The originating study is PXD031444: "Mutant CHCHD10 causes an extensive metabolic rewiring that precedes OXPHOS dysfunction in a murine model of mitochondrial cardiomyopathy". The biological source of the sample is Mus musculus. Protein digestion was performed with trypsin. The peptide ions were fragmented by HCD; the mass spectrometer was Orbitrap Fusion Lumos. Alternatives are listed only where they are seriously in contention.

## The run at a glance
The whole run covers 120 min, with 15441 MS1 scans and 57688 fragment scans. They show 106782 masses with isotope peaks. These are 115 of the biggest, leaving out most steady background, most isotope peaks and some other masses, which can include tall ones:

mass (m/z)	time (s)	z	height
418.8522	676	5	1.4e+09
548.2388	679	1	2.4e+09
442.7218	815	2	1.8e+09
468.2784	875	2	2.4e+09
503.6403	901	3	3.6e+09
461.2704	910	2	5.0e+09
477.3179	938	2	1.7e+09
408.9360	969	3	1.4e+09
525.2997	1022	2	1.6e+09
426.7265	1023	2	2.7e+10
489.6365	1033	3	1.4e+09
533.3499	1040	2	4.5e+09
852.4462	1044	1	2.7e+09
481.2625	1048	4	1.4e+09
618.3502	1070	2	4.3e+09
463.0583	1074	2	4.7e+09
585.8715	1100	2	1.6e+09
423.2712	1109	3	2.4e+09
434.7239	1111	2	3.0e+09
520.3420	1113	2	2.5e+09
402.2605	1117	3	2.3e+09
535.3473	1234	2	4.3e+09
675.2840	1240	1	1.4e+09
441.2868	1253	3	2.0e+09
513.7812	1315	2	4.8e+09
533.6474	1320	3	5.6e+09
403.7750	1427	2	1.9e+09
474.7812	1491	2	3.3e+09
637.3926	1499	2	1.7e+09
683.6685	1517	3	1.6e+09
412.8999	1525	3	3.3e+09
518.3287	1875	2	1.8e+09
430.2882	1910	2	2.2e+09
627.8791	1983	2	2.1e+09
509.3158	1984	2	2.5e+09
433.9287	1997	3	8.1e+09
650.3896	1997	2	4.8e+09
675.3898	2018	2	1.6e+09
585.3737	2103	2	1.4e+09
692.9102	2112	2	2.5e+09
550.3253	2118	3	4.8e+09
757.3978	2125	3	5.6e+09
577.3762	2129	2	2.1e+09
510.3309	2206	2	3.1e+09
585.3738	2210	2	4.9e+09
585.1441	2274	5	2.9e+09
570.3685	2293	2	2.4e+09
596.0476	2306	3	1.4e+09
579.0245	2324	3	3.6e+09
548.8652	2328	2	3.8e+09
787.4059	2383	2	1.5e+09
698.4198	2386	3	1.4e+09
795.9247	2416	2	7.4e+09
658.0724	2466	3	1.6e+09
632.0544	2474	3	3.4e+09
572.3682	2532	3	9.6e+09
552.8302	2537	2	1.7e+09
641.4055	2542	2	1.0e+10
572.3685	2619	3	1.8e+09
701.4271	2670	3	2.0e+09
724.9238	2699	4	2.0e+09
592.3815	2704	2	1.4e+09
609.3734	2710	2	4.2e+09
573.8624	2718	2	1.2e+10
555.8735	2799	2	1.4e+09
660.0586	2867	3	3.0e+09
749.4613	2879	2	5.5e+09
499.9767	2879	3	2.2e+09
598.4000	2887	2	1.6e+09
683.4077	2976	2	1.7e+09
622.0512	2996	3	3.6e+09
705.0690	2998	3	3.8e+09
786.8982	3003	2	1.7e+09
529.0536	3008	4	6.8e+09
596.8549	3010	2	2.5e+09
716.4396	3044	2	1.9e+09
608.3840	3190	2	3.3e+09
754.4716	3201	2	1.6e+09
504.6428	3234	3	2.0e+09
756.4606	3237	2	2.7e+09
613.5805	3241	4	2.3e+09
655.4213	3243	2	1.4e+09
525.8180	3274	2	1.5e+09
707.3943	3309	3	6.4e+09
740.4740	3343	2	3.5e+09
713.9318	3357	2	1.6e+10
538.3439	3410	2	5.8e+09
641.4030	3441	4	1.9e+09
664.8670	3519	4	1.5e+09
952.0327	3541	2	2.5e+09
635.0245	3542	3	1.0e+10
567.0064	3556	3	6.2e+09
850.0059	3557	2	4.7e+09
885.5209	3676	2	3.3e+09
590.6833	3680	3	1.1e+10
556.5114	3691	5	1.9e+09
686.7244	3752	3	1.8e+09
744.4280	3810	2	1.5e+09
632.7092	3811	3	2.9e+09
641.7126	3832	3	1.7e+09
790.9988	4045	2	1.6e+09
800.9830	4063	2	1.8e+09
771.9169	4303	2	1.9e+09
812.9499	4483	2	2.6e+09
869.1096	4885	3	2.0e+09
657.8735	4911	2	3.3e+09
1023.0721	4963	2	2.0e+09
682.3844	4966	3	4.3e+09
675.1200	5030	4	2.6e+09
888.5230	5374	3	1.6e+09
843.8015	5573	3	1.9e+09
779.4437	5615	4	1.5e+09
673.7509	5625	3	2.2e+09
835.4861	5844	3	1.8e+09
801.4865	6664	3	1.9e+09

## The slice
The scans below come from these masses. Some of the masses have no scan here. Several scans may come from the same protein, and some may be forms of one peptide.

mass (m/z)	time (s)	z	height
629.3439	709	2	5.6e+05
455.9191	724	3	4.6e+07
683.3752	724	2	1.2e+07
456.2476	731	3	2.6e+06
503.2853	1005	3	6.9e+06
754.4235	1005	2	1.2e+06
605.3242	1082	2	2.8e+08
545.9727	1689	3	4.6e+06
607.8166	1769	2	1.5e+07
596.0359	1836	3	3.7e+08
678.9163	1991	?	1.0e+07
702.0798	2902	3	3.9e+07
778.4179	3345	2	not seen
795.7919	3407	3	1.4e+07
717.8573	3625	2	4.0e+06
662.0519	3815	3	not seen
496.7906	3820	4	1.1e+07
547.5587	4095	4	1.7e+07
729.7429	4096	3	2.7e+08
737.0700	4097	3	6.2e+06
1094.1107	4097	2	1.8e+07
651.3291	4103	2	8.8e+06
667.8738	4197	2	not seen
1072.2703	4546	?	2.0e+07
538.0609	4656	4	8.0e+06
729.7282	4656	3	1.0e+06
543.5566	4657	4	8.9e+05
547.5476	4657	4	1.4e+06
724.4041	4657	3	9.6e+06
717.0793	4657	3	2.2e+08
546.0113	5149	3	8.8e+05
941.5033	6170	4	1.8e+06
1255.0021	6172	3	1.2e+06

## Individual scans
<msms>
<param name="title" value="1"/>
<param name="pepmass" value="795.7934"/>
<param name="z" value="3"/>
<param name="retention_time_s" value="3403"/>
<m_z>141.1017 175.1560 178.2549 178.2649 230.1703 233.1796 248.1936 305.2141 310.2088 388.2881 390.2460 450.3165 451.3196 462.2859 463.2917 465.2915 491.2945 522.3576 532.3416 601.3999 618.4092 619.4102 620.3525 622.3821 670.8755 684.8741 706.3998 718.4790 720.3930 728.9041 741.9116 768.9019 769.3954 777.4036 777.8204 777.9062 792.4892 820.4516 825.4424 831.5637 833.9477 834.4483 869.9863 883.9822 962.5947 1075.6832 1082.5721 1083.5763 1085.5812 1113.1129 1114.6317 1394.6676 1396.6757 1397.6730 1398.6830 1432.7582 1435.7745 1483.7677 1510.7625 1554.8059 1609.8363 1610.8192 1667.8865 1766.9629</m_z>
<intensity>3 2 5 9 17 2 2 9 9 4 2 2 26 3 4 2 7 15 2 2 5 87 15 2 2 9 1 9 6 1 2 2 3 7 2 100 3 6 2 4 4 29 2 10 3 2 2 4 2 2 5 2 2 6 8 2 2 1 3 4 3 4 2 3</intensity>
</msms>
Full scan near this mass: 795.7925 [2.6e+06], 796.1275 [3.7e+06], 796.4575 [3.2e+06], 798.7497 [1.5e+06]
Possible sequences:
#1 [TMTpro]-WK[TMTpro]NSDEADLVPAK[TMTpro]: near certain
From: Chromobox protein homolog 1 (Cbx1, P83917)
Matched peaks: 777.9062: b8++, 619.4102: y3, 834.4483: b9++, 451.3196: y1, 620.3525: b5++, 522.3576: y2, 883.9822: b10++, 684.8741: b6++, 310.2088: y3++, 718.4790: y4, 305.2141: cleaved tag, 491.2945: b1, 720.3930: b7++, 1554.8059: b8, 831.5637: y5, 769.3954: b8-NH3++, 1766.9629: b10, 768.9019: b8-H2O++, 1667.8865: b9, 601.3999: y3-H2O, 825.4424: b9-H2O++

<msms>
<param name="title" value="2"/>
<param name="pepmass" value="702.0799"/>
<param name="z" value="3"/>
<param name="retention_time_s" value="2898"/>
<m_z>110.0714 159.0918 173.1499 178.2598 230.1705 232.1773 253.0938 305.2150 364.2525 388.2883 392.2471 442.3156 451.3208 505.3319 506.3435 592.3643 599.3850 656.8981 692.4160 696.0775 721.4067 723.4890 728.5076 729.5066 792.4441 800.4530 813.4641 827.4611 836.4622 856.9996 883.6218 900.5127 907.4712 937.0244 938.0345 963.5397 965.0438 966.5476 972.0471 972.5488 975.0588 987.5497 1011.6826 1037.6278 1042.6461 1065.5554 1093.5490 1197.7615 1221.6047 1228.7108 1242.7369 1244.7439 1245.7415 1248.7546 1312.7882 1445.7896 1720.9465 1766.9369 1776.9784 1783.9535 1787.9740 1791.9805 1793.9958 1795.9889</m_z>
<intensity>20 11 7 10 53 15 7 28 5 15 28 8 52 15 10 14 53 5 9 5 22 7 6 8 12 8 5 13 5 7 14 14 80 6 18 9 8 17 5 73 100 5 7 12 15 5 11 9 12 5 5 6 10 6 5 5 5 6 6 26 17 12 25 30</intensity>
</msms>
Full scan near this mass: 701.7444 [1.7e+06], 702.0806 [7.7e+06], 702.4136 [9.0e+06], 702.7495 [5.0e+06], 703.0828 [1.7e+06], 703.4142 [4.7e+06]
Possible sequences:
#1 [TMTpro]-SLSEADWQK[TMTpro]K[TMTpro]: near certain
From: Methionine-R-sulfoxide reductase B2, mitochondrial (Msrb2, Q78J03)
Matched peaks: 907.4712: b6, 599.3850: y4++, 451.3208: y1, 305.2150: cleaved tag, 392.2471: b1, 721.4067: b4, 505.3319: b2, 883.6218: y2, 592.3643: b3, 827.4611: b9++, 792.4441: b5, 1221.6047: b8, 1093.5490: b7, 159.0918: W immonium, 506.3435: y3++, 692.4160: y6++, 1197.7615: y4, 800.4530: y8++, 442.3156: y2++, 856.9996: y9++, 1011.6826: y3, 1312.7882: y5, 1065.5554: a7, 696.0775: parent-H2O+++, 364.2525: a1, 656.8981: y5++

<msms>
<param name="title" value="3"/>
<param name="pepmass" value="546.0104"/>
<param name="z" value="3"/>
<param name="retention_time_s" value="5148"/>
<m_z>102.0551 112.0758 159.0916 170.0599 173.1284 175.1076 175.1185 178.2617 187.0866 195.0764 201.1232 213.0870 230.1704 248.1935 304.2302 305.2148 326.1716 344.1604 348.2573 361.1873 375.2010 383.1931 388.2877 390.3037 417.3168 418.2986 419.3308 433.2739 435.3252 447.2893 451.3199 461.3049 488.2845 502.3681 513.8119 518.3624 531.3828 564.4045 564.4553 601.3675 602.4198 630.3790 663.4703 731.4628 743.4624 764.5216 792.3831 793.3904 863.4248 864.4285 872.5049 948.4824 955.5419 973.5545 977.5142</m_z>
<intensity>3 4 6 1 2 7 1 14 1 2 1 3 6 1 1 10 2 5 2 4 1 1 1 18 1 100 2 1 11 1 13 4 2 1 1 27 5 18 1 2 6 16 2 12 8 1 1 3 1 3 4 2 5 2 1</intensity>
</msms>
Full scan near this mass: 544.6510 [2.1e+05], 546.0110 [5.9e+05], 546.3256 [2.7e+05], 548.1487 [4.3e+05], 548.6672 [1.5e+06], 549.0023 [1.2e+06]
Possible sequences:
#1 [TMTpro]-LPDLETVIK[TMTpro]: near certain
From: Deoxyribonuclease-2-alpha (Dnase2, P56542)
Matched peaks: 418.2986: b1, 564.4045: y2, 390.3037: a1, 630.3790: b3, 451.3199: y1, 305.2148: cleaved tag, 743.4624: b4, 955.5419: b6-H2O, 872.5049: b5, 213.0870: int. PD, 102.0551: E immonium, 663.4703: y3, 173.1284: int. TV-CO, 326.1716: int. PDL, 973.5545: b6, 764.5216: y4, 447.2893: y5++, 201.1232: int. TV

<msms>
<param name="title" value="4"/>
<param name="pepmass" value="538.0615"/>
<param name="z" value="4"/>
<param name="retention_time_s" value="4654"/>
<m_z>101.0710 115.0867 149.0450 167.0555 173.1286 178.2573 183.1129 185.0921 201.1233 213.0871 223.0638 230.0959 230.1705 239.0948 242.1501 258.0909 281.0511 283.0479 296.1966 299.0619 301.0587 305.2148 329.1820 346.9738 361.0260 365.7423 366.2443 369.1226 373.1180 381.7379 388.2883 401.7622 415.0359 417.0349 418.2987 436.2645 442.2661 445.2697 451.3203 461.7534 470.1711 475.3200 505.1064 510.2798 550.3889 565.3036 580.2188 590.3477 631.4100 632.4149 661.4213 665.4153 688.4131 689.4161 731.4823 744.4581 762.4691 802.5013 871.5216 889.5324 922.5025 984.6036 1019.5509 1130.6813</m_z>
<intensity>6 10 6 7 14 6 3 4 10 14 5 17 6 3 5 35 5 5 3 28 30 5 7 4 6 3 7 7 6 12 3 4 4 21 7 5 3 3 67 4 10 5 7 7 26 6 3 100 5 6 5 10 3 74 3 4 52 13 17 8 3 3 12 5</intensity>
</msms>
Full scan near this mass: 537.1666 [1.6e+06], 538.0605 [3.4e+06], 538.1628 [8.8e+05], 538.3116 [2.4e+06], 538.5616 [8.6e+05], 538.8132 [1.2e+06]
Possible sequences:
#1 [TMTpro]-LGDVISIQPC[Carbamidomethyl]PDVK[TMTpro]: near certain
From: Transitional endoplasmic reticulum ATPase (Vcp, Q01853)
Matched peaks: 590.3477: b3, 689.4161: b4, 451.3203: y1, 762.4691: y4, 258.0909: int. PC[Carbamidomethyl], 550.3889: y2, 230.0959: int. PC[Carbamidomethyl]-CO, 871.5216: b6-H2O, 173.1286: int. IS-CO, 213.0871: int. PD, 802.5013: b5, 1019.5509: y6, 381.7379: y4++, 201.1233: int. IS, 470.1711: int. PC[Carbamidomethyl]PD, 665.4153: y3, 889.5324: b6, 510.2798: y6++, 418.2987: b1, 329.1820: int. SIQ, 565.3036: y7-H2O++, 373.1180: int. C[Carbamidomethyl]PD, 101.0710: Q immonium, 305.2148: cleaved tag, 242.1501: int. IQ, 1130.6813: b8, 661.4213: a4, 475.3200: b2, 461.7534: y5++, 744.4581: y4-H2O, 185.0921: int. PD-CO, 984.6036: b7-H2O, 442.2661: int. ISIQ, 183.1129: int. IS-H2O, 922.5025: y5

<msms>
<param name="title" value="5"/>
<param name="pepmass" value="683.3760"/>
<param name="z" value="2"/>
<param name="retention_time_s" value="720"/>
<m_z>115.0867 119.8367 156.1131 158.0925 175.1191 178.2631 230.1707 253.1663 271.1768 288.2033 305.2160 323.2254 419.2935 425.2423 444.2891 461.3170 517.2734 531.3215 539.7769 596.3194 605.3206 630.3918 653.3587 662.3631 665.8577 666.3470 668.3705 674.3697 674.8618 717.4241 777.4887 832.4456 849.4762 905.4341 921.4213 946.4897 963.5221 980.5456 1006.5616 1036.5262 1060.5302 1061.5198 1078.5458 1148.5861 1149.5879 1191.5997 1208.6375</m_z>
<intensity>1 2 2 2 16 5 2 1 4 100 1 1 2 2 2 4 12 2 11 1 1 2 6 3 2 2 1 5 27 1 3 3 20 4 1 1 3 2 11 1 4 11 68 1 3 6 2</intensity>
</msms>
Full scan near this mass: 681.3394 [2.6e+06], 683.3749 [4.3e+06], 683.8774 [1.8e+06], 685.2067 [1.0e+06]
Possible sequences:
#1 [TMTpro]-RSVSDNDIR: near certain
From: Transitional endoplasmic reticulum ATPase (Vcp, Q01853)
Matched peaks: 288.2033: y2, 1078.5458: b7, 674.8618: parent-NH3++, 849.4762: b5, 175.1191: y1, 517.2734: y4, 539.7769: b7++, 1061.5198: b7-NH3, 674.3697: parent-H2O++, 271.1768: y2-NH3, 461.3170: b1, 905.4341: y8, 1060.5302: b7-H2O, 832.4456: b5-NH3, 963.5221: b6, 425.2423: b5++, 158.0925: y1-NH3, 630.3918: b3-NH3, 531.3215: b2-NH3, 946.4897: b6-NH3, 596.3194: b8++, 305.2160: cleaved tag, 717.4241: b4-NH3

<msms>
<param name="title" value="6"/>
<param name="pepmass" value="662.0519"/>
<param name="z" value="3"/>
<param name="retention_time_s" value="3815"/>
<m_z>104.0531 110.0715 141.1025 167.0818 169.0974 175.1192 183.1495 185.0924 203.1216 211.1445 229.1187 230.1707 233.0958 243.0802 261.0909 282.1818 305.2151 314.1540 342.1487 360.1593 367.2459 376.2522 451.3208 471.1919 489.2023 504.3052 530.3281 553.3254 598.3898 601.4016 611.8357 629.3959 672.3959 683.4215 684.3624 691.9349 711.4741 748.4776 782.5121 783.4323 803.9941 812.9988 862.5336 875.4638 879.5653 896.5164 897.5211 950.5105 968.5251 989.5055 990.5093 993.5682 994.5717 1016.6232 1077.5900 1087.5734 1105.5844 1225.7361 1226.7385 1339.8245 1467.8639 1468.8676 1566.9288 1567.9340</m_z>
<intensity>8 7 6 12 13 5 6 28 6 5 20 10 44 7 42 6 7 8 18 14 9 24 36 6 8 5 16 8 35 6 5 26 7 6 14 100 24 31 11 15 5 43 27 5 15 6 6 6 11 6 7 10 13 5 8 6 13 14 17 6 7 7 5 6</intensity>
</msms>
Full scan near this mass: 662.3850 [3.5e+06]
Possible sequences:
#1 EMVELPLRHPALFK[TMTpro]: near certain
From: Transitional endoplasmic reticulum ATPase (Vcp, Q01853)
Matched peaks: 691.9349: y9++, 233.0958: a2, 812.9988: y11++, 261.0909: b2, 451.3208: y1, 598.3898: y2, 748.4776: y10++, 862.5336: y12++, 711.4741: y3, 229.1187: int. VE, 342.1487: b3-H2O, 879.5653: y5, 360.1593: b3, 169.0974: int. PA, 1105.5844: b9, 782.5121: y4, 968.5251: b8, 367.2459: int. PLR, 104.0531: M immonium, 489.2023: b4, 1077.5900: a9, 305.2151: cleaved tag, 243.0802: b2-H2O, 672.3959: int. PLRHPA, 110.0715: H immonium, 141.1025: int. PA-CO, 183.1495: int. LP-CO, 1087.5734: b9-H2O, 683.4215: y9-NH3++, 282.1818: int. PAL, 471.1919: b4-H2O, 950.5105: b8-H2O, 211.1445: int. LP, 803.9941: y11-H2O++, 504.3052: int. PLRH, 1016.6232: y6

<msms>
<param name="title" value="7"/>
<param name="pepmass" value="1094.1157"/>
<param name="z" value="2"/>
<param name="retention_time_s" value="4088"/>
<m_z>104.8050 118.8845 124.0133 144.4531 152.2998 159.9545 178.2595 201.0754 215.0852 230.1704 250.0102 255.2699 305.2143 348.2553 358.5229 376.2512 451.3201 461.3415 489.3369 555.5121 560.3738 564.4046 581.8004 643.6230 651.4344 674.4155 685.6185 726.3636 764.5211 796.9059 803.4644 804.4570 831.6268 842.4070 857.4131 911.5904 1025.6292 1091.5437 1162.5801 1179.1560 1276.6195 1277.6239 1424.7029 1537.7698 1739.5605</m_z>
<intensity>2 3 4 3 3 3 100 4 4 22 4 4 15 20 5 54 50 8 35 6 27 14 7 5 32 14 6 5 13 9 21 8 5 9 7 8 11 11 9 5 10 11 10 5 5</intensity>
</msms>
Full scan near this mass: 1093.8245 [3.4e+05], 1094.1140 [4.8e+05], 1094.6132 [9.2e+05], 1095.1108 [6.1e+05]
Possible sequences:
#1 [TMTpro]-AIANEC[Carbamidomethyl]QANFISIK[TMTpro]: very likely
From: Transitional endoplasmic reticulum ATPase (Vcp, Q01853)
Matched peaks: 376.2512: b1, 451.3201: y1, 489.3369: b2, 651.4344: y3, 560.3738: b3, 803.4644: b5, 348.2553: a1, 305.2143: cleaved tag, 564.4046: y2, 674.4155: b4, 764.5211: y4, 1091.5437: b7, 1025.6292: y6, 1277.6239: b9 M+1, 1276.6195: b9, 1162.5801: b8, 461.3415: a2, 911.5904: y5

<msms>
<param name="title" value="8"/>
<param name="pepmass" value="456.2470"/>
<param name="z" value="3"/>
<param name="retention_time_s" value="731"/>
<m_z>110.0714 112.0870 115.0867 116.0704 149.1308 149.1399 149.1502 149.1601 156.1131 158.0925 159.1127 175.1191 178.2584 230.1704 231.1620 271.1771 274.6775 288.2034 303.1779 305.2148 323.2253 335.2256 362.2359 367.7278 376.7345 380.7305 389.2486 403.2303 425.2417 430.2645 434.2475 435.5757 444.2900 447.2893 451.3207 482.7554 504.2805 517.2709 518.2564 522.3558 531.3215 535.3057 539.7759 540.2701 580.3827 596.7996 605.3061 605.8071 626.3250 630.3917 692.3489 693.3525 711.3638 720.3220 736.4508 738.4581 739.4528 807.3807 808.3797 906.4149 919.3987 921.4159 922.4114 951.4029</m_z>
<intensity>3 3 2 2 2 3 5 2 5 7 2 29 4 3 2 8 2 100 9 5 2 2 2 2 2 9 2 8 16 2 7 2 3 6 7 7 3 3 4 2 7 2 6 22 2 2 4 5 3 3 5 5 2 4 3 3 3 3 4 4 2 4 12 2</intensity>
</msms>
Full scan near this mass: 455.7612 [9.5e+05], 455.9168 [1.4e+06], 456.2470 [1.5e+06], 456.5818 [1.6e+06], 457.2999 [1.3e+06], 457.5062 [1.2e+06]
Against scan 5, this peptide measures about 0.98 Da heavier. Shared peaks include scan 5's b5++, y1 and y2. Moved by the same mass, divided by the ion's charge: that scan's b7++ to 540.2701, y4 to 518.2564, y8 to 906.4149.
Possible sequences:
#1 [TMTpro]-RSVSDN[Deamidated]DIR: near certain
From: Transitional endoplasmic reticulum ATPase (Vcp, Q01853)
Matched peaks: 288.2034: y2, 175.1191: y1, 540.2701: b7++, 425.2417: b5++, 403.2303: y3, 271.1771: y2-NH3, 531.3215: b2-NH3, 158.0925: y1-NH3, 482.7554: b6++, 305.2148: cleaved tag, 518.2564: y4, 720.3220: y6, 906.4149: y8, 630.3917: b3-NH3, 112.0870: R-NH3 immonium, 231.1620: b1++, 367.7278: b4++, 274.6775: b2++

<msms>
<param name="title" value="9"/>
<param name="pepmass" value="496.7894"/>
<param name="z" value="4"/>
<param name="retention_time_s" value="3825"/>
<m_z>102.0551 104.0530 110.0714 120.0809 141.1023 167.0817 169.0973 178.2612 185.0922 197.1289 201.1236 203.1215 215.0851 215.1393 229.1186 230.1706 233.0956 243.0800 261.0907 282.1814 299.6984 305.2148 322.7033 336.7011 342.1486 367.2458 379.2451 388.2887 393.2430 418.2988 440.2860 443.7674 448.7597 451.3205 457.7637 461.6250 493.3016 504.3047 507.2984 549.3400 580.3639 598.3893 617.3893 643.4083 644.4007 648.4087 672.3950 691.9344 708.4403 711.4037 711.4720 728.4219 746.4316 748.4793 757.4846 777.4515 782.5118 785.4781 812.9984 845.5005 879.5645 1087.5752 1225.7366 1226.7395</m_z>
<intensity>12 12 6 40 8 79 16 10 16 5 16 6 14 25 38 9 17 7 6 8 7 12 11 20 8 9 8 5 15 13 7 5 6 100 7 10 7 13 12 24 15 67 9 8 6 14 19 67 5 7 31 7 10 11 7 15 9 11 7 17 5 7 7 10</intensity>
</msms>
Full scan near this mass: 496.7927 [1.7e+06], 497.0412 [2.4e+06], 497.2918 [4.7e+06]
The same neutral mass as scan 6, at another charge and at about the same time. The peaks in common include that scan's y1, y2, y3, y4, y5, y9++, y10++ and y11++.
Possible sequences:
#1 EMVELPLRHPALFK[TMTpro]: near certain
From: Transitional endoplasmic reticulum ATPase (Vcp, Q01853)
Matched peaks: 451.3205: y1, 598.3893: y2, 691.9344: y9++, 120.0809: F immonium, 229.1186: int. VE, 711.4720: y3, 672.3950: int. PLRHPA, 233.0956: a2, 201.1236: int. VE-CO, 169.0973: int. PA, 504.3047: int. PLRH, 305.2148: cleaved tag, 102.0551: a1, 104.0530: M immonium, 748.4793: y10++, 461.6250: y9+++, 367.2458: int. PLR, 782.5118: y4, 643.4083: y8++, 141.1023: int. PA-CO, 342.1486: b3-H2O, 282.1814: int. PAL, 243.0800: b2-H2O, 812.9984: y11++, 1087.5752: b9-H2O, 440.2860: y5++, 299.6984: y2++, 261.0907: b2, 110.0714: H immonium, 879.5645: y5

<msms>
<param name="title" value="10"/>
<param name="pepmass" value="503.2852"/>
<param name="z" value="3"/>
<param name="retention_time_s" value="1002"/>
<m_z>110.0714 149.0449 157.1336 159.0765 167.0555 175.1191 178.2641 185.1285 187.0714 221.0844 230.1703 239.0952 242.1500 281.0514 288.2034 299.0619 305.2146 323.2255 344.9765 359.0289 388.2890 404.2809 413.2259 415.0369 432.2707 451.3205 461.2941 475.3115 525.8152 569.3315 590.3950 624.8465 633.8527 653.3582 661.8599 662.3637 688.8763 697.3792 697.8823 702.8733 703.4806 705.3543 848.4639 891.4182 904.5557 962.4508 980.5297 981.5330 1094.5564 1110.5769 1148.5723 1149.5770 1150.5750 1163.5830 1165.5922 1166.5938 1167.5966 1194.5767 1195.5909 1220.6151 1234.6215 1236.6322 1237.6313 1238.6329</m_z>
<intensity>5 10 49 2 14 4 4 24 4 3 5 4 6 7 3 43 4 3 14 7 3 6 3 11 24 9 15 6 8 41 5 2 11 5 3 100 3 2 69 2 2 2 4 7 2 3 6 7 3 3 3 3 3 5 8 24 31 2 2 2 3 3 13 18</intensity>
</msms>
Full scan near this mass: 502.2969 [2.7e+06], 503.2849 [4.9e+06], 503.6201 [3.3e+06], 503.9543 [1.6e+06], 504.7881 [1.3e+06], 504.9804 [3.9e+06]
Possible sequences:
#1 LAGESESNLRK[TMTpro]: near certain
From: Transitional endoplasmic reticulum ATPase (Vcp, Q01853)
Matched peaks: 662.3637: y9++, 697.8823: y10++, 157.1336: a2, 569.3315: y7++, 185.1285: b2, 461.2941: y5++, 633.8527: y8++, 451.3205: y1, 525.8152: y6++, 242.1500: b3, 653.3582: y9-H2O++, 590.3950: y2-NH3, 305.2146: cleaved tag, 187.0714: int. GE, 688.8763: y10-H2O++, 703.4806: y3-NH3, 159.0765: int. GE-CO, 624.8465: y8-H2O++, 904.5557: y5-NH3

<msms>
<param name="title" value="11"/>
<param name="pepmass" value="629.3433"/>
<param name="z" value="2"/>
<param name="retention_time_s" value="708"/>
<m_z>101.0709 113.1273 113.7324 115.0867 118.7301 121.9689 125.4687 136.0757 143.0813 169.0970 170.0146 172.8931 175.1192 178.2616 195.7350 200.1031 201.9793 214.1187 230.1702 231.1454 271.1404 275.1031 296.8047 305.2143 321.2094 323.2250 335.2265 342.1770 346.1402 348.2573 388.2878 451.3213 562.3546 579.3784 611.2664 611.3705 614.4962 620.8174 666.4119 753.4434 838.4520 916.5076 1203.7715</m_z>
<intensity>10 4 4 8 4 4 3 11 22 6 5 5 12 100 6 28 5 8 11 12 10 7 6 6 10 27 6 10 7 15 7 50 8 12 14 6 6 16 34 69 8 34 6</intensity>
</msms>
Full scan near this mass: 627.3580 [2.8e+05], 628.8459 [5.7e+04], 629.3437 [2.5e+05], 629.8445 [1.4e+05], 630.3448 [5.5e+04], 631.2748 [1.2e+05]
Possible sequences:
#1 AAAQYSSQK[TMTpro]: near certain
From: Plakophilin-2 (Pkp2, Q9CQ73)
Matched peaks: 753.4434: y4, 451.3213: y1, 666.4119: y3, 916.5076: y5, 200.1031: int. AQ, 143.0813: b2, 579.3784: y2, 136.0757: Y immonium, 271.1404: int. AAQ, 101.0709: Q immonium, 342.1770: b4, 562.3546: y2-NH3, 214.1187: b3, 115.0867: a2, 305.2143: cleaved tag

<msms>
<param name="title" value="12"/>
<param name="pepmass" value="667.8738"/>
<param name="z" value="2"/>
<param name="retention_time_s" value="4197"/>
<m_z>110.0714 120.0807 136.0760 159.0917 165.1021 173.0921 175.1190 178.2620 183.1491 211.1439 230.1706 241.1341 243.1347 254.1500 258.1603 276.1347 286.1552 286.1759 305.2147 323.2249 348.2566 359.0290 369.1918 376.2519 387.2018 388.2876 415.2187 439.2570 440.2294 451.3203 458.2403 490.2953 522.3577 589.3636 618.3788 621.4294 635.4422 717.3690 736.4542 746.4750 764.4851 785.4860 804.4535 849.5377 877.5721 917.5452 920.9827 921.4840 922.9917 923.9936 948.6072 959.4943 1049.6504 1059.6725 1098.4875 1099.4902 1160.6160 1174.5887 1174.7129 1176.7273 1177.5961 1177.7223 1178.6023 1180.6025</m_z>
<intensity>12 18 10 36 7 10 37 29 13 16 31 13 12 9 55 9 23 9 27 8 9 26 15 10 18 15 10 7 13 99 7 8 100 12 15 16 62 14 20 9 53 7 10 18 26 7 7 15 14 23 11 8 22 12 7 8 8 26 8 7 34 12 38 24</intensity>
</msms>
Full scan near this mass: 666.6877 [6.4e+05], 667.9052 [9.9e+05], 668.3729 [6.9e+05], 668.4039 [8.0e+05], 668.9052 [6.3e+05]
Possible sequences:
#1 [TMTpro]-ALEWLGADR: very likely
From: Serine/threonine-protein kinase mTOR (Mtor, Q9JLN9)
Matched peaks: 175.1190: y1, 159.0917: W immonium, 305.2147: cleaved tag, 618.3788: b3, 717.3690: y6, 376.2519: b1, 804.4535: b4, 348.2566: a1, 959.4943: y8, 917.5452: b5

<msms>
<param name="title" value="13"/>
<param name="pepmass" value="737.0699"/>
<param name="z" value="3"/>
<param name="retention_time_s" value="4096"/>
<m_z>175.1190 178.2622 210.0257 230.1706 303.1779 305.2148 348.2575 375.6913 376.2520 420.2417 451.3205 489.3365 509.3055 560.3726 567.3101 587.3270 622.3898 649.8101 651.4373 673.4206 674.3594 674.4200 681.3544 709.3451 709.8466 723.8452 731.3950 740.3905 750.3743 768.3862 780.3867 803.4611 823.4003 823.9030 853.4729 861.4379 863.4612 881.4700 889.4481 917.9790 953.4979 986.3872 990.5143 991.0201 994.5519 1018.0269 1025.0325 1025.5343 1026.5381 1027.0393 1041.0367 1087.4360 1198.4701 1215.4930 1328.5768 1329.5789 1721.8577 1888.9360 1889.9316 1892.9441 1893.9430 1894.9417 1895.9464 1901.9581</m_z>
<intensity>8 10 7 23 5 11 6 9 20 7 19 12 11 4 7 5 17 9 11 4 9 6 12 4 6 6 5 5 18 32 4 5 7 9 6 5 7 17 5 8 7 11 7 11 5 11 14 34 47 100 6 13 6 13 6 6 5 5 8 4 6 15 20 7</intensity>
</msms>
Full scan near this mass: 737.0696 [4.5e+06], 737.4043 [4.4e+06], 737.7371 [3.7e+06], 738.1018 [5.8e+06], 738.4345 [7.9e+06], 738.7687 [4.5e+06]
Possible sequences:
#1 [TMTpro]-AIANEC[Carbamidomethyl]QANFISIK[TMTpro] + a sodium ion in place of a proton (+21.982 Da) (site open): toss-up
From: Transitional endoplasmic reticulum ATPase (Vcp, Q01853), if the peptide is right
Matched peaks: 376.2520: b1, 451.3205: y1, 489.3365: b2, 305.2148: cleaved tag, 651.4373: y3, 348.2575: a1, 674.4200: b4, 731.3950: parent-NH3+++, 560.3726: b3

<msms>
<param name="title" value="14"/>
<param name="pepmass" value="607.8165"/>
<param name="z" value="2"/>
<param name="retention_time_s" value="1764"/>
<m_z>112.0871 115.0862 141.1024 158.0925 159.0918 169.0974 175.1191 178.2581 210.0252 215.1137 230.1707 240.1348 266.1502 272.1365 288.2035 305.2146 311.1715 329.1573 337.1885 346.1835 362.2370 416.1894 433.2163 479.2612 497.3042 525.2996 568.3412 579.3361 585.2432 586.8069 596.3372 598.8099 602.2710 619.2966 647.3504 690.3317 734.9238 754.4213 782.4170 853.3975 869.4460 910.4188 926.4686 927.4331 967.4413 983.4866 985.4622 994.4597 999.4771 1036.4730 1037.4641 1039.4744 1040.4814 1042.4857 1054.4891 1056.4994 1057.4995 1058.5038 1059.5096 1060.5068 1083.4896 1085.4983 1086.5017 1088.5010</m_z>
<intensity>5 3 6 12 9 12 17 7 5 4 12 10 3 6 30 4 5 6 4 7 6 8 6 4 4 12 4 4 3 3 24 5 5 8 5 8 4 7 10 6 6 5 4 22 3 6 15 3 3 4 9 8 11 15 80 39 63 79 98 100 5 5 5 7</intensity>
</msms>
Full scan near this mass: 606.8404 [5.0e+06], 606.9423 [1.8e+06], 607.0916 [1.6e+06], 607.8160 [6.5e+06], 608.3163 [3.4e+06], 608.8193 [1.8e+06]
Possible sequences:
#1 [TMTpro]-GYAWSGGGR: near certain
From: Sulfite oxidase, mitochondrial (Suox, Q8R086)
Matched peaks: 596.3372: b3, 175.1191: y1, 158.0925: y1-NH3, 525.2996: b2, 782.4170: b4, 159.0918: W immonium, 690.3317: y7, 619.2966: y6, 416.1894: y5-NH3, 346.1835: y4, 754.4213: a4, 433.2163: y5, 362.2370: b1, 853.3975: y8, 983.4866: b7, 869.4460: b5, 329.1573: y4-NH3, 272.1365: y3-NH3, 112.0871: R-NH3 immonium, 602.2710: y6-NH3, 598.8099: parent-H2O++, 926.4686: b6, 215.1137: y2-NH3, 497.3042: a2, 568.3412: a3, 305.2146: cleaved tag

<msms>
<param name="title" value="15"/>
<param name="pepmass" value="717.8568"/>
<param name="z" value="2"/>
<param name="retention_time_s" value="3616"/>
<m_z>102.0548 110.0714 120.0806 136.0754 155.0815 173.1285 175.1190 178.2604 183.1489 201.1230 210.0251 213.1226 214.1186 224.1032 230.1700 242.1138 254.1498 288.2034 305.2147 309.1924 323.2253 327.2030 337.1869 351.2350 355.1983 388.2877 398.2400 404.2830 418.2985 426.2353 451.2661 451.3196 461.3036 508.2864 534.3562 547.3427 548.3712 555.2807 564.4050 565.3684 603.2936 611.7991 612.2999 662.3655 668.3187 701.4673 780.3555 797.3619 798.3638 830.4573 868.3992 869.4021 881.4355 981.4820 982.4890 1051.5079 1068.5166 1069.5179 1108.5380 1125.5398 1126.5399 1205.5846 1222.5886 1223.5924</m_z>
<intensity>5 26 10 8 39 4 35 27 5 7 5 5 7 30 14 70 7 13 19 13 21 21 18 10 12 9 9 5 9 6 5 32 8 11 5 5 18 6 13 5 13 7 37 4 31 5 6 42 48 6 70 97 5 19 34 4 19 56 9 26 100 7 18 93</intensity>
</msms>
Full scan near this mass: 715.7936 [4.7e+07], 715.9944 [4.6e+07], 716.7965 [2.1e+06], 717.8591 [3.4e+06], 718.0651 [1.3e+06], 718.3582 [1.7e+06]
Possible sequences:
#1 [Acetyl]-AVPGSLAEC[Carbamidomethyl]GYIR: near certain
From: Plakophilin-2 (Pkp2, Q9CQ73)
Matched peaks: 242.1138: int. PGS, 868.3992: y7, 797.3619: y6, 175.1190: y1, 668.3187: y5, 224.1032: int. PGS-H2O, 1125.5398: y10, 1068.5166: y9, 981.4820: y8, 1222.5886: y11, 288.2034: y2, 355.1983: int. PGSL, 508.2864: y4, 136.0754: Y immonium, 611.7991: y11++, 254.1498: int. VPG, 426.2353: int. PGSLA, 555.2807: int. PGSLAE, 451.2661: y3, 213.1226: b2, 102.0548: E immonium

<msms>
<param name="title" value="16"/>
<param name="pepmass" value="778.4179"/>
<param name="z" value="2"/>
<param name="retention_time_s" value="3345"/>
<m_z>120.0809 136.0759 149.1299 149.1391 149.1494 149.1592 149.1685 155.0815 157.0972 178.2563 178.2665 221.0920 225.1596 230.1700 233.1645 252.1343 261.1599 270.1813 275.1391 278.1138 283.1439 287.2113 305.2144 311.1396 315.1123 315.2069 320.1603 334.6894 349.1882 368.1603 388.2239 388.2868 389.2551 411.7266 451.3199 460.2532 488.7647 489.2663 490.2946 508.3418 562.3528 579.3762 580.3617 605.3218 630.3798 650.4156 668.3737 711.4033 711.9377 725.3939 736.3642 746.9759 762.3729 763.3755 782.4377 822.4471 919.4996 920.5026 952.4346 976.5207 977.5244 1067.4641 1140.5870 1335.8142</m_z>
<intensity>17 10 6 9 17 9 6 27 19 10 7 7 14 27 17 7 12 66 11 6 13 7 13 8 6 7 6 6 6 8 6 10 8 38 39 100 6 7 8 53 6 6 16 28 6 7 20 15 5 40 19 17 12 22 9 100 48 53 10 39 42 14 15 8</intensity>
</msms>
Possible sequences:
#1 GVLFYGPPGC[Carbamidomethyl]GK[TMTpro]: near certain
From: Transitional endoplasmic reticulum ATPase (Vcp, Q01853)
Matched peaks: 460.2532: y6++, 822.4471: y5, 270.1813: b3, 920.5026: y6 M+1, 508.3418: y2, 919.4996: y6, 977.5244: y7 M+1, 725.3939: y4, 976.5207: y7, 451.3199: y1, 155.0815: int. GP, 668.3737: y3, 157.0972: b2, 120.0809: F immonium, 233.1645: int. LF-CO, 283.1439: int. FY-CO, 305.2144: cleaved tag, 261.1599: int. LF, 136.0759: Y immonium, 368.1603: int. FYG, 311.1396: int. FY, 221.0920: int. YG, 252.1343: int. GPP, 489.2663: y7++ M+1, 488.7647: y7++, 315.1123: int. PGC[Carbamidomethyl]

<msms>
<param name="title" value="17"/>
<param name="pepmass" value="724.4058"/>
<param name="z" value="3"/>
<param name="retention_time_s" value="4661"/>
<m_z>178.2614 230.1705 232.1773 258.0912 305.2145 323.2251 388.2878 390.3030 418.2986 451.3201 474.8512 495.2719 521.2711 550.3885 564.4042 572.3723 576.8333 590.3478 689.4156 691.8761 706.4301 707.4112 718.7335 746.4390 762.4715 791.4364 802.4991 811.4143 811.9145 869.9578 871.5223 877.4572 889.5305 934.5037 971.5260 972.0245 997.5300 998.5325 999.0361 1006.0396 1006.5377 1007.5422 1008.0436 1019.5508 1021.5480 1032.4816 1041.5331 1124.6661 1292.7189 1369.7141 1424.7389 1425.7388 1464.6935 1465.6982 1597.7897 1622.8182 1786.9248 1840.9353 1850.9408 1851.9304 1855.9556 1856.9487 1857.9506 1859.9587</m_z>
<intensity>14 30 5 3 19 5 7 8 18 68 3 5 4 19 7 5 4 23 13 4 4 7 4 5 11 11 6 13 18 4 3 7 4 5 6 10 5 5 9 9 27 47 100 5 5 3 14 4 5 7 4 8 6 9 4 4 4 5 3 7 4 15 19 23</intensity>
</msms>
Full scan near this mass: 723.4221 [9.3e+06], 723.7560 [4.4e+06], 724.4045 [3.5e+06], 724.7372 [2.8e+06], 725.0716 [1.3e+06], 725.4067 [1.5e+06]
Compared with scan 4, this peptide measures about 21.98 Da heavier. Shared peaks include scan 4's b1, b3, b4, b5, b6, y1 and y2. Moved by the same mass, divided by the ion's charge: that scan's y6 to 1041.5331, y6++ to 521.2711.
Possible sequences:
#1 [TMTpro]-LGDVISIQPC[Carbamidomethyl]PDVK[TMTpro] plus a sodium ion in place of a proton (+21.982 Da), site not determined: very likely
From: Transitional endoplasmic reticulum ATPase (Vcp, Q01853)
Matched peaks: 451.3201: y1, 590.3478: b3, 305.2145: cleaved tag, 550.3885: y2, 418.2986: b1, 1041.5331: y6, 689.4156: b4, 791.4364: y11++, 390.3030: a1, 1369.7141: y9, 877.4572: y13++, 802.4991: b5, 718.7335: parent-NH3+++, 889.5305: b6, 521.2711: y6++, 871.5223: b6-H2O

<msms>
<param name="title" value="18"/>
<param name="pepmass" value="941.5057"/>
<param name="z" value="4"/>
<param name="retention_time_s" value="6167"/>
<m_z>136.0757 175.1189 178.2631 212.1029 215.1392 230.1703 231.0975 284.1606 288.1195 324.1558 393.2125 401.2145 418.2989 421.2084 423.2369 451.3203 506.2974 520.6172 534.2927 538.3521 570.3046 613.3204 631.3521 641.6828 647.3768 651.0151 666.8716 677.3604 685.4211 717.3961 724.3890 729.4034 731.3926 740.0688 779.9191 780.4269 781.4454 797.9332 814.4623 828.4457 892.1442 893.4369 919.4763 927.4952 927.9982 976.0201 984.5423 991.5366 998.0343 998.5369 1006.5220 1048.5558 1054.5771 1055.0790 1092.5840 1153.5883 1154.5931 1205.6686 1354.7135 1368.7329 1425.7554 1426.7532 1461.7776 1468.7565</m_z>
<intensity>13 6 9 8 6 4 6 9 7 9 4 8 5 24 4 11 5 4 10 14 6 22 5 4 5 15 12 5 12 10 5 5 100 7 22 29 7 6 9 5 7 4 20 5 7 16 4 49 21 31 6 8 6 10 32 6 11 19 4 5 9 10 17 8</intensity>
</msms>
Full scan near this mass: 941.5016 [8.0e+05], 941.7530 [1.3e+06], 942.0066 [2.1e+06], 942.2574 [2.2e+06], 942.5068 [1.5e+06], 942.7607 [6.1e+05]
Possible sequences:
#1 [TMTpro]-INSQRPFNAEPPPELLTEGYITPNPIFFTR: near certain
From: Sulfite oxidase, mitochondrial (Suox, Q8R086)
Matched peaks: 731.3926: b10++, 991.5366: y8, 1092.5840: y9, 998.5369: b15++ M+1, 780.4269: b11++ M+1, 421.2084: int. EPPP, 779.9191: b11++, 998.0343: b15++, 1205.6686: y10, 1461.7776: b10, 136.0757: Y immonium, 666.8716: b9++, 1055.0790: b16++ M+1, 1426.7532: b23-NH3++, 534.2927: int. PPPEL, 1425.7554: y12, 324.1558: int. EPP, 212.1029: int. PN, 288.1195: int. TEG, 231.0975: int. TE, 175.1189: y1, 570.3046: y4, 215.1392: int. LT, 1054.5771: b16++, 828.4457: b12++, 418.2989: b1, 631.3521: b8++, 1368.7329: y11, 647.3768: int. PPPELL, 423.2369: y3

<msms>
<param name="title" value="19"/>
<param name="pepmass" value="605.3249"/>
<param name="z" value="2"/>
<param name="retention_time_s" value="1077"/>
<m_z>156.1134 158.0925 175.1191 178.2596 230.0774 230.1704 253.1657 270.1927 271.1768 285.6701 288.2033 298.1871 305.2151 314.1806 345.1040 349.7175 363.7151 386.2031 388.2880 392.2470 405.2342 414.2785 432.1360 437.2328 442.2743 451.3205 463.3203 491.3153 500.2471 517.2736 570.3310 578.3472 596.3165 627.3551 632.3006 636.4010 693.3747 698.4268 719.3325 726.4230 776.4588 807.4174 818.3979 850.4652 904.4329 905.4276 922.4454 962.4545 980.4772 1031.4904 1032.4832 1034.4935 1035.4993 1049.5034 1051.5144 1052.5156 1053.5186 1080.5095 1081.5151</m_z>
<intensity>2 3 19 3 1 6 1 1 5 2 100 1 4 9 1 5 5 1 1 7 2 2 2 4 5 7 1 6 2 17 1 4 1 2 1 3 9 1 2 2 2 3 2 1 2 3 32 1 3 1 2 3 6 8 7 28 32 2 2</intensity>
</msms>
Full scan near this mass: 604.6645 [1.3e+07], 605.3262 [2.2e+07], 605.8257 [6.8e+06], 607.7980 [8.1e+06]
Relative to scan 5, this peptide measures about 156.10 Da lighter. Shared peaks include that scan's y1, y2 and y4. Moved by the same mass: scan 5's b5 to 693.3747 (b4 here), b6 to 807.4174 (b5 here), b7 to 922.4454 (b6 here).
Possible sequences:
#1 [TMTpro]-SVSDNDIR: near certain
From: Transitional endoplasmic reticulum ATPase (Vcp, Q01853)
Matched peaks: 288.2033: y2, 922.4454: b6, 175.1191: y1, 517.2736: y4, 693.3747: b4, 392.2470: b1, 491.3153: b2, 271.1768: y2-NH3, 305.2151: cleaved tag, 578.3472: b3, 158.0925: y1-NH3, 807.4174: b5, 719.3325: y6, 500.2471: y4-NH3, 432.1360: int. SDND, 818.3979: y7, 904.4329: b6-H2O, 596.3165: parent-H2O++, 230.0774: int. DN, 463.3203: a2, 345.1040: int. DND, 386.2031: y3-NH3, 270.1927: y2-H2O, 632.3006: y5

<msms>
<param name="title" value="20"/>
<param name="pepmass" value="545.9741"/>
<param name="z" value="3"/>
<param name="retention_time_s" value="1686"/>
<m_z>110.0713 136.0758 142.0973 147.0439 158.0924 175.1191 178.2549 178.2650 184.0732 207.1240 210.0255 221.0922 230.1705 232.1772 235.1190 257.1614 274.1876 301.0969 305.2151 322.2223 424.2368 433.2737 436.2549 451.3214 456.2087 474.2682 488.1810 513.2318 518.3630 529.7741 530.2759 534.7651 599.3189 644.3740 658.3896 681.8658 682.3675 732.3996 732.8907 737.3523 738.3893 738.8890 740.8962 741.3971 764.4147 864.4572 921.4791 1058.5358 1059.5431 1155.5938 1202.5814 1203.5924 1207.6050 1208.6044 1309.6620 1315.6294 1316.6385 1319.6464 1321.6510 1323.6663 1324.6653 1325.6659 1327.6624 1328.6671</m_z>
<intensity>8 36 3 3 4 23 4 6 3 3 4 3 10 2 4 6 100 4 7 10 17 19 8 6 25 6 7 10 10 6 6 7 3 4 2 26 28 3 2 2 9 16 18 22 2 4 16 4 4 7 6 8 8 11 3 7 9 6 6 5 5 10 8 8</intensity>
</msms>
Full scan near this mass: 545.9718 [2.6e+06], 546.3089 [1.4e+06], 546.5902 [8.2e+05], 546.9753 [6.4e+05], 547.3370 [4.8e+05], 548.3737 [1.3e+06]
Possible sequences:
#1 [TMTpro]-MYSK[TMTpro]EDVR: toss-up
From: Sulfite oxidase, mitochondrial (Suox, Q8R086), if the peptide is right
Matched peaks: 274.1876: y2, 136.0758: Y immonium, 682.3675: b6++ M+1, 681.8658: b6++, 175.1191: y1, 436.2549: b1, 305.2151: cleaved tag, 257.1614: y2-NH3, 158.0924: y1-NH3, 599.3189: b2, 764.4147: int. SK[TMTpro]ED

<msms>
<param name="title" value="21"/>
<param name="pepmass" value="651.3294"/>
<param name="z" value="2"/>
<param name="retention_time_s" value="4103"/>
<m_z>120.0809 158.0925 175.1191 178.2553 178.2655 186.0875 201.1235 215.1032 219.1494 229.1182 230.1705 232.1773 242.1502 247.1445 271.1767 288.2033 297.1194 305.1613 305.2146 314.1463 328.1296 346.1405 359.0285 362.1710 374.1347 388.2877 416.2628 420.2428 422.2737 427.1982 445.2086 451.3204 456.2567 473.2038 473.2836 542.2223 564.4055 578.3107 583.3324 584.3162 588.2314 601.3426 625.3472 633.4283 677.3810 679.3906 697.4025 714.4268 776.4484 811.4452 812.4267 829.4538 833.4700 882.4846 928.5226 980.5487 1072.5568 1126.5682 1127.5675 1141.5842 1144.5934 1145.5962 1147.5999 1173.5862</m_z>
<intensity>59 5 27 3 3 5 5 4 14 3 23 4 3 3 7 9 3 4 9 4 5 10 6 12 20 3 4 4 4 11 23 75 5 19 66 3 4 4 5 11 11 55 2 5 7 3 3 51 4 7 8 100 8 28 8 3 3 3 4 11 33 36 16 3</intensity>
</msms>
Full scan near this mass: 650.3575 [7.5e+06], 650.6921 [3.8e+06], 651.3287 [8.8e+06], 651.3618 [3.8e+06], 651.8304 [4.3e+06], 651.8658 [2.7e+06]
Possible sequences: no peptide assigned
A peptide near this m/z would explain some peaks: [TMTpro]-DASVVGFFR (2+, m/z 651.36): 175.1191: y1, 578.3107: b3, 625.3472: y5, 677.3810: b4, 776.4484: b5, 811.4452: y7, 833.4700: b6, 882.4846: y8

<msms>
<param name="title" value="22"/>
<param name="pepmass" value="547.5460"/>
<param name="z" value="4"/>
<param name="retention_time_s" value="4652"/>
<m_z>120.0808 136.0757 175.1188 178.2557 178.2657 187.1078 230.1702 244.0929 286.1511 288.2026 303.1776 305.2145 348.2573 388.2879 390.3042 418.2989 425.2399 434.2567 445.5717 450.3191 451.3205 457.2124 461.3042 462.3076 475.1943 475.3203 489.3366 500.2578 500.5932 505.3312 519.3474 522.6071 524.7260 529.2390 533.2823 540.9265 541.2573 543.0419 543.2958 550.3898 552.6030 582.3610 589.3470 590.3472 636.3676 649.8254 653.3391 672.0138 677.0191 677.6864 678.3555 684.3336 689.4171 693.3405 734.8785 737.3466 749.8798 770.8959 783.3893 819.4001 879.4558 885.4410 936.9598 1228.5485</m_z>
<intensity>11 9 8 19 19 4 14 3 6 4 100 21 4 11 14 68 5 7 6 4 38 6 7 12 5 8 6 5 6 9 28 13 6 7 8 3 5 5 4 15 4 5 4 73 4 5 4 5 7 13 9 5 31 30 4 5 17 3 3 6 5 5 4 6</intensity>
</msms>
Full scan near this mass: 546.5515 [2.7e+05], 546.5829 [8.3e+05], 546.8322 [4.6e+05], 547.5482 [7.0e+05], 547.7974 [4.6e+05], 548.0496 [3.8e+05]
Compared with scan 4, the neutral mass is about 37.94 Da heavier. Shared peaks include scan 4's b1, b2, b3, b4, y1 and y2.
Possible sequences:
#1 [TMTpro]-LGDVISIQPC[Carbamidomethyl]PDVK[TMTpro] with a calcium ion in place of two protons (+37.947 Da); the site is not settled: very likely
From: Transitional endoplasmic reticulum ATPase (Vcp, Q01853)
Matched peaks: 590.3472: b3, 418.2989: b1, 451.3205: y1, 689.4171: b4, 693.3405: y9++, 305.2145: cleaved tag, 749.8798: y10++, 550.3898: y2, 390.3042: a1, 475.3203: b2, 885.4410: y13++, 543.0419: parent-H2O++++, 649.8254: y8++, 684.3336: y9-H2O++, 543.2958: parent-NH3++++, 783.3893: y4-NH3

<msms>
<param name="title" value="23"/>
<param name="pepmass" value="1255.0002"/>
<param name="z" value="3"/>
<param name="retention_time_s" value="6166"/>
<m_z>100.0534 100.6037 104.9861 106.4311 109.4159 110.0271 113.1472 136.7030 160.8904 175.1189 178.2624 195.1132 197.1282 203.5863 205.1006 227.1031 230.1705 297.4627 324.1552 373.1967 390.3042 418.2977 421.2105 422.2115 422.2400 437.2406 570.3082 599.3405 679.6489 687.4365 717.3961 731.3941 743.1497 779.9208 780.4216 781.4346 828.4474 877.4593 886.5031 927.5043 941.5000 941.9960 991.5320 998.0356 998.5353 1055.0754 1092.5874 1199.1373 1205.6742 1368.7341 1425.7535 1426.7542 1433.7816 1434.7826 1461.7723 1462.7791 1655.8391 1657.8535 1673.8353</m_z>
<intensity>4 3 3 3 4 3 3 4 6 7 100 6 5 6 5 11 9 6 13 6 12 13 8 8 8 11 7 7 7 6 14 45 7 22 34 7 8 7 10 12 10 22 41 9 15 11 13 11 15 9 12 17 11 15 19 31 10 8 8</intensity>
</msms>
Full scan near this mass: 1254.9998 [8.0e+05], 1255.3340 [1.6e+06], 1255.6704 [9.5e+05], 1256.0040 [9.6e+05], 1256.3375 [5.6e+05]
Same neutral mass as scan 18, in a different charge state and at about the same time. The peaks in common include scan 18's b15++, y1, y4, y8, y9, y10, y11 and y12.
Possible sequences:
#1 [TMTpro]-INSQRPFNAEPPPELLTEGYITPNPIFFTR: very likely
From: Sulfite oxidase, mitochondrial (Suox, Q8R086)
Matched peaks: 731.3941: b10++, 991.5320: y8, 780.4216: b11++ M+1, 1462.7791: b10 M+1, 779.9208: b11++, 1461.7723: b10, 1426.7542: b23-NH3++, 1205.6742: y10, 998.5353: b15++ M+1, 1434.7826: a10 M+1, 324.1552: int. EPP, 1092.5874: y9, 418.2977: b1, 390.3042: a1, 1425.7535: y12, 437.2406: int. PPEL, 1433.7816: a10, 1655.8391: y14, 886.5031: b5-NH3, 941.5000: b14++, 998.0356: b15++, 1368.7341: y11, 828.4474: b12++, 422.2400: int. PNPI, 421.2105: int. EPPP, 570.3082: y4, 877.4593: y7-NH3, 175.1189: y1

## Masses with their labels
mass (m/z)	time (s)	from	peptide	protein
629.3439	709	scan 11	AAAQYSSQK[TMTpro]	Pkp2
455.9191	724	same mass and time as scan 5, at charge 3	[TMTpro]-RSVSDNDIR	Vcp
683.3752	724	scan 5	[TMTpro]-RSVSDNDIR	Vcp
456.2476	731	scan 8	[TMTpro]-RSVSDN[Deamidated]DIR	Vcp
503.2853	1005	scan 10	LAGESESNLRK[TMTpro]	Vcp
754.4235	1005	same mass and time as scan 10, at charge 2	LAGESESNLRK[TMTpro]	Vcp
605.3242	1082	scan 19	[TMTpro]-SVSDNDIR	Vcp
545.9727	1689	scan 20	[TMTpro]-MYSK[TMTpro]EDVR (uncertain)	Suox, if the peptide is right
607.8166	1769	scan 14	[TMTpro]-GYAWSGGGR	Suox
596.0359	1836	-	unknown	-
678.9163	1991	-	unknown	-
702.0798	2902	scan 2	[TMTpro]-SLSEADWQK[TMTpro]K[TMTpro]	Msrb2
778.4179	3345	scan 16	GVLFYGPPGC[Carbamidomethyl]GK[TMTpro]	Vcp
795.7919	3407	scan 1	[TMTpro]-WK[TMTpro]NSDEADLVPAK[TMTpro]	Cbx1
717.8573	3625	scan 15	[Acetyl]-AVPGSLAEC[Carbamidomethyl]GYIR	Pkp2
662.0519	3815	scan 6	EMVELPLRHPALFK[TMTpro]	Vcp
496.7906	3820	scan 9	EMVELPLRHPALFK[TMTpro]	Vcp
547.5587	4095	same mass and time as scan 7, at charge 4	[TMTpro]-AIANEC[Carbamidomethyl]QANFISIK[TMTpro]	Vcp
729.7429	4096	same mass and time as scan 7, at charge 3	[TMTpro]-AIANEC[Carbamidomethyl]QANFISIK[TMTpro]	Vcp
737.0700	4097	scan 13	[TMTpro]-AIANEC[Carbamidomethyl]QANFISIK[TMTpro], carrying a sodium ion in place of a proton (+21.982 Da) at an undetermined site (only a guess)	Vcp, if the peptide is right
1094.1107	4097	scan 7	[TMTpro]-AIANEC[Carbamidomethyl]QANFISIK[TMTpro]	Vcp
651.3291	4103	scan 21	unknown	-
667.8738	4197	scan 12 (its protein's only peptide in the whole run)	[TMTpro]-ALEWLGADR	Mtor (rests on one peptide)
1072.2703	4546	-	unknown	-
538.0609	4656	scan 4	[TMTpro]-LGDVISIQPC[Carbamidomethyl]PDVK[TMTpro]	Vcp
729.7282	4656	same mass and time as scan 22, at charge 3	[TMTpro]-LGDVISIQPC[Carbamidomethyl]PDVK[TMTpro] plus a calcium ion in place of two protons (+37.947 Da), site not determined	Vcp
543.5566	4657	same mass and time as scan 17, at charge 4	[TMTpro]-LGDVISIQPC[Carbamidomethyl]PDVK[TMTpro] with a sodium ion in place of a proton (+21.982 Da); the site is not settled	Vcp
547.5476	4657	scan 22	[TMTpro]-LGDVISIQPC[Carbamidomethyl]PDVK[TMTpro] with a calcium ion in place of two protons (+37.947 Da); the site is not settled	Vcp
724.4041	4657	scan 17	[TMTpro]-LGDVISIQPC[Carbamidomethyl]PDVK[TMTpro] + a sodium ion in place of a proton (+21.982 Da) (site open)	Vcp
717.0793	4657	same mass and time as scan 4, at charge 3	[TMTpro]-LGDVISIQPC[Carbamidomethyl]PDVK[TMTpro]	Vcp
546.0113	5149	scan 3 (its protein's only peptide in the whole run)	[TMTpro]-LPDLETVIK[TMTpro]	Dnase2 (rests on one peptide)
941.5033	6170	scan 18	[TMTpro]-INSQRPFNAEPPPELLTEGYITPNPIFFTR	Suox
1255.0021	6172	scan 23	[TMTpro]-INSQRPFNAEPPPELLTEGYITPNPIFFTR	Suox

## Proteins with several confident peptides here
- Scans 4, 5, 6, 7, 8, 9, 10, 16, 17, 19 and 22: 7 peptides of Transitional endoplasmic reticulum ATPase (Vcp, Q01853). These scans cover residues 96-109, 218-231, 278-288, 513-524, 530-543 and 745-753 of its 806 residues. Scan 13 may belong here too.
- Scans 11 and 15: 2 peptides of Plakophilin-2 (Pkp2, Q9CQ73). These scans cover residues 2-14 and 126-134 of its 795 residues.
- Scans 14, 18 and 23: 2 peptides of Sulfite oxidase, mitochondrial (Suox, Q8R086). These scans cover residues 189-218 and 448-456 of its 546 residues. Scan 20 may belong here too.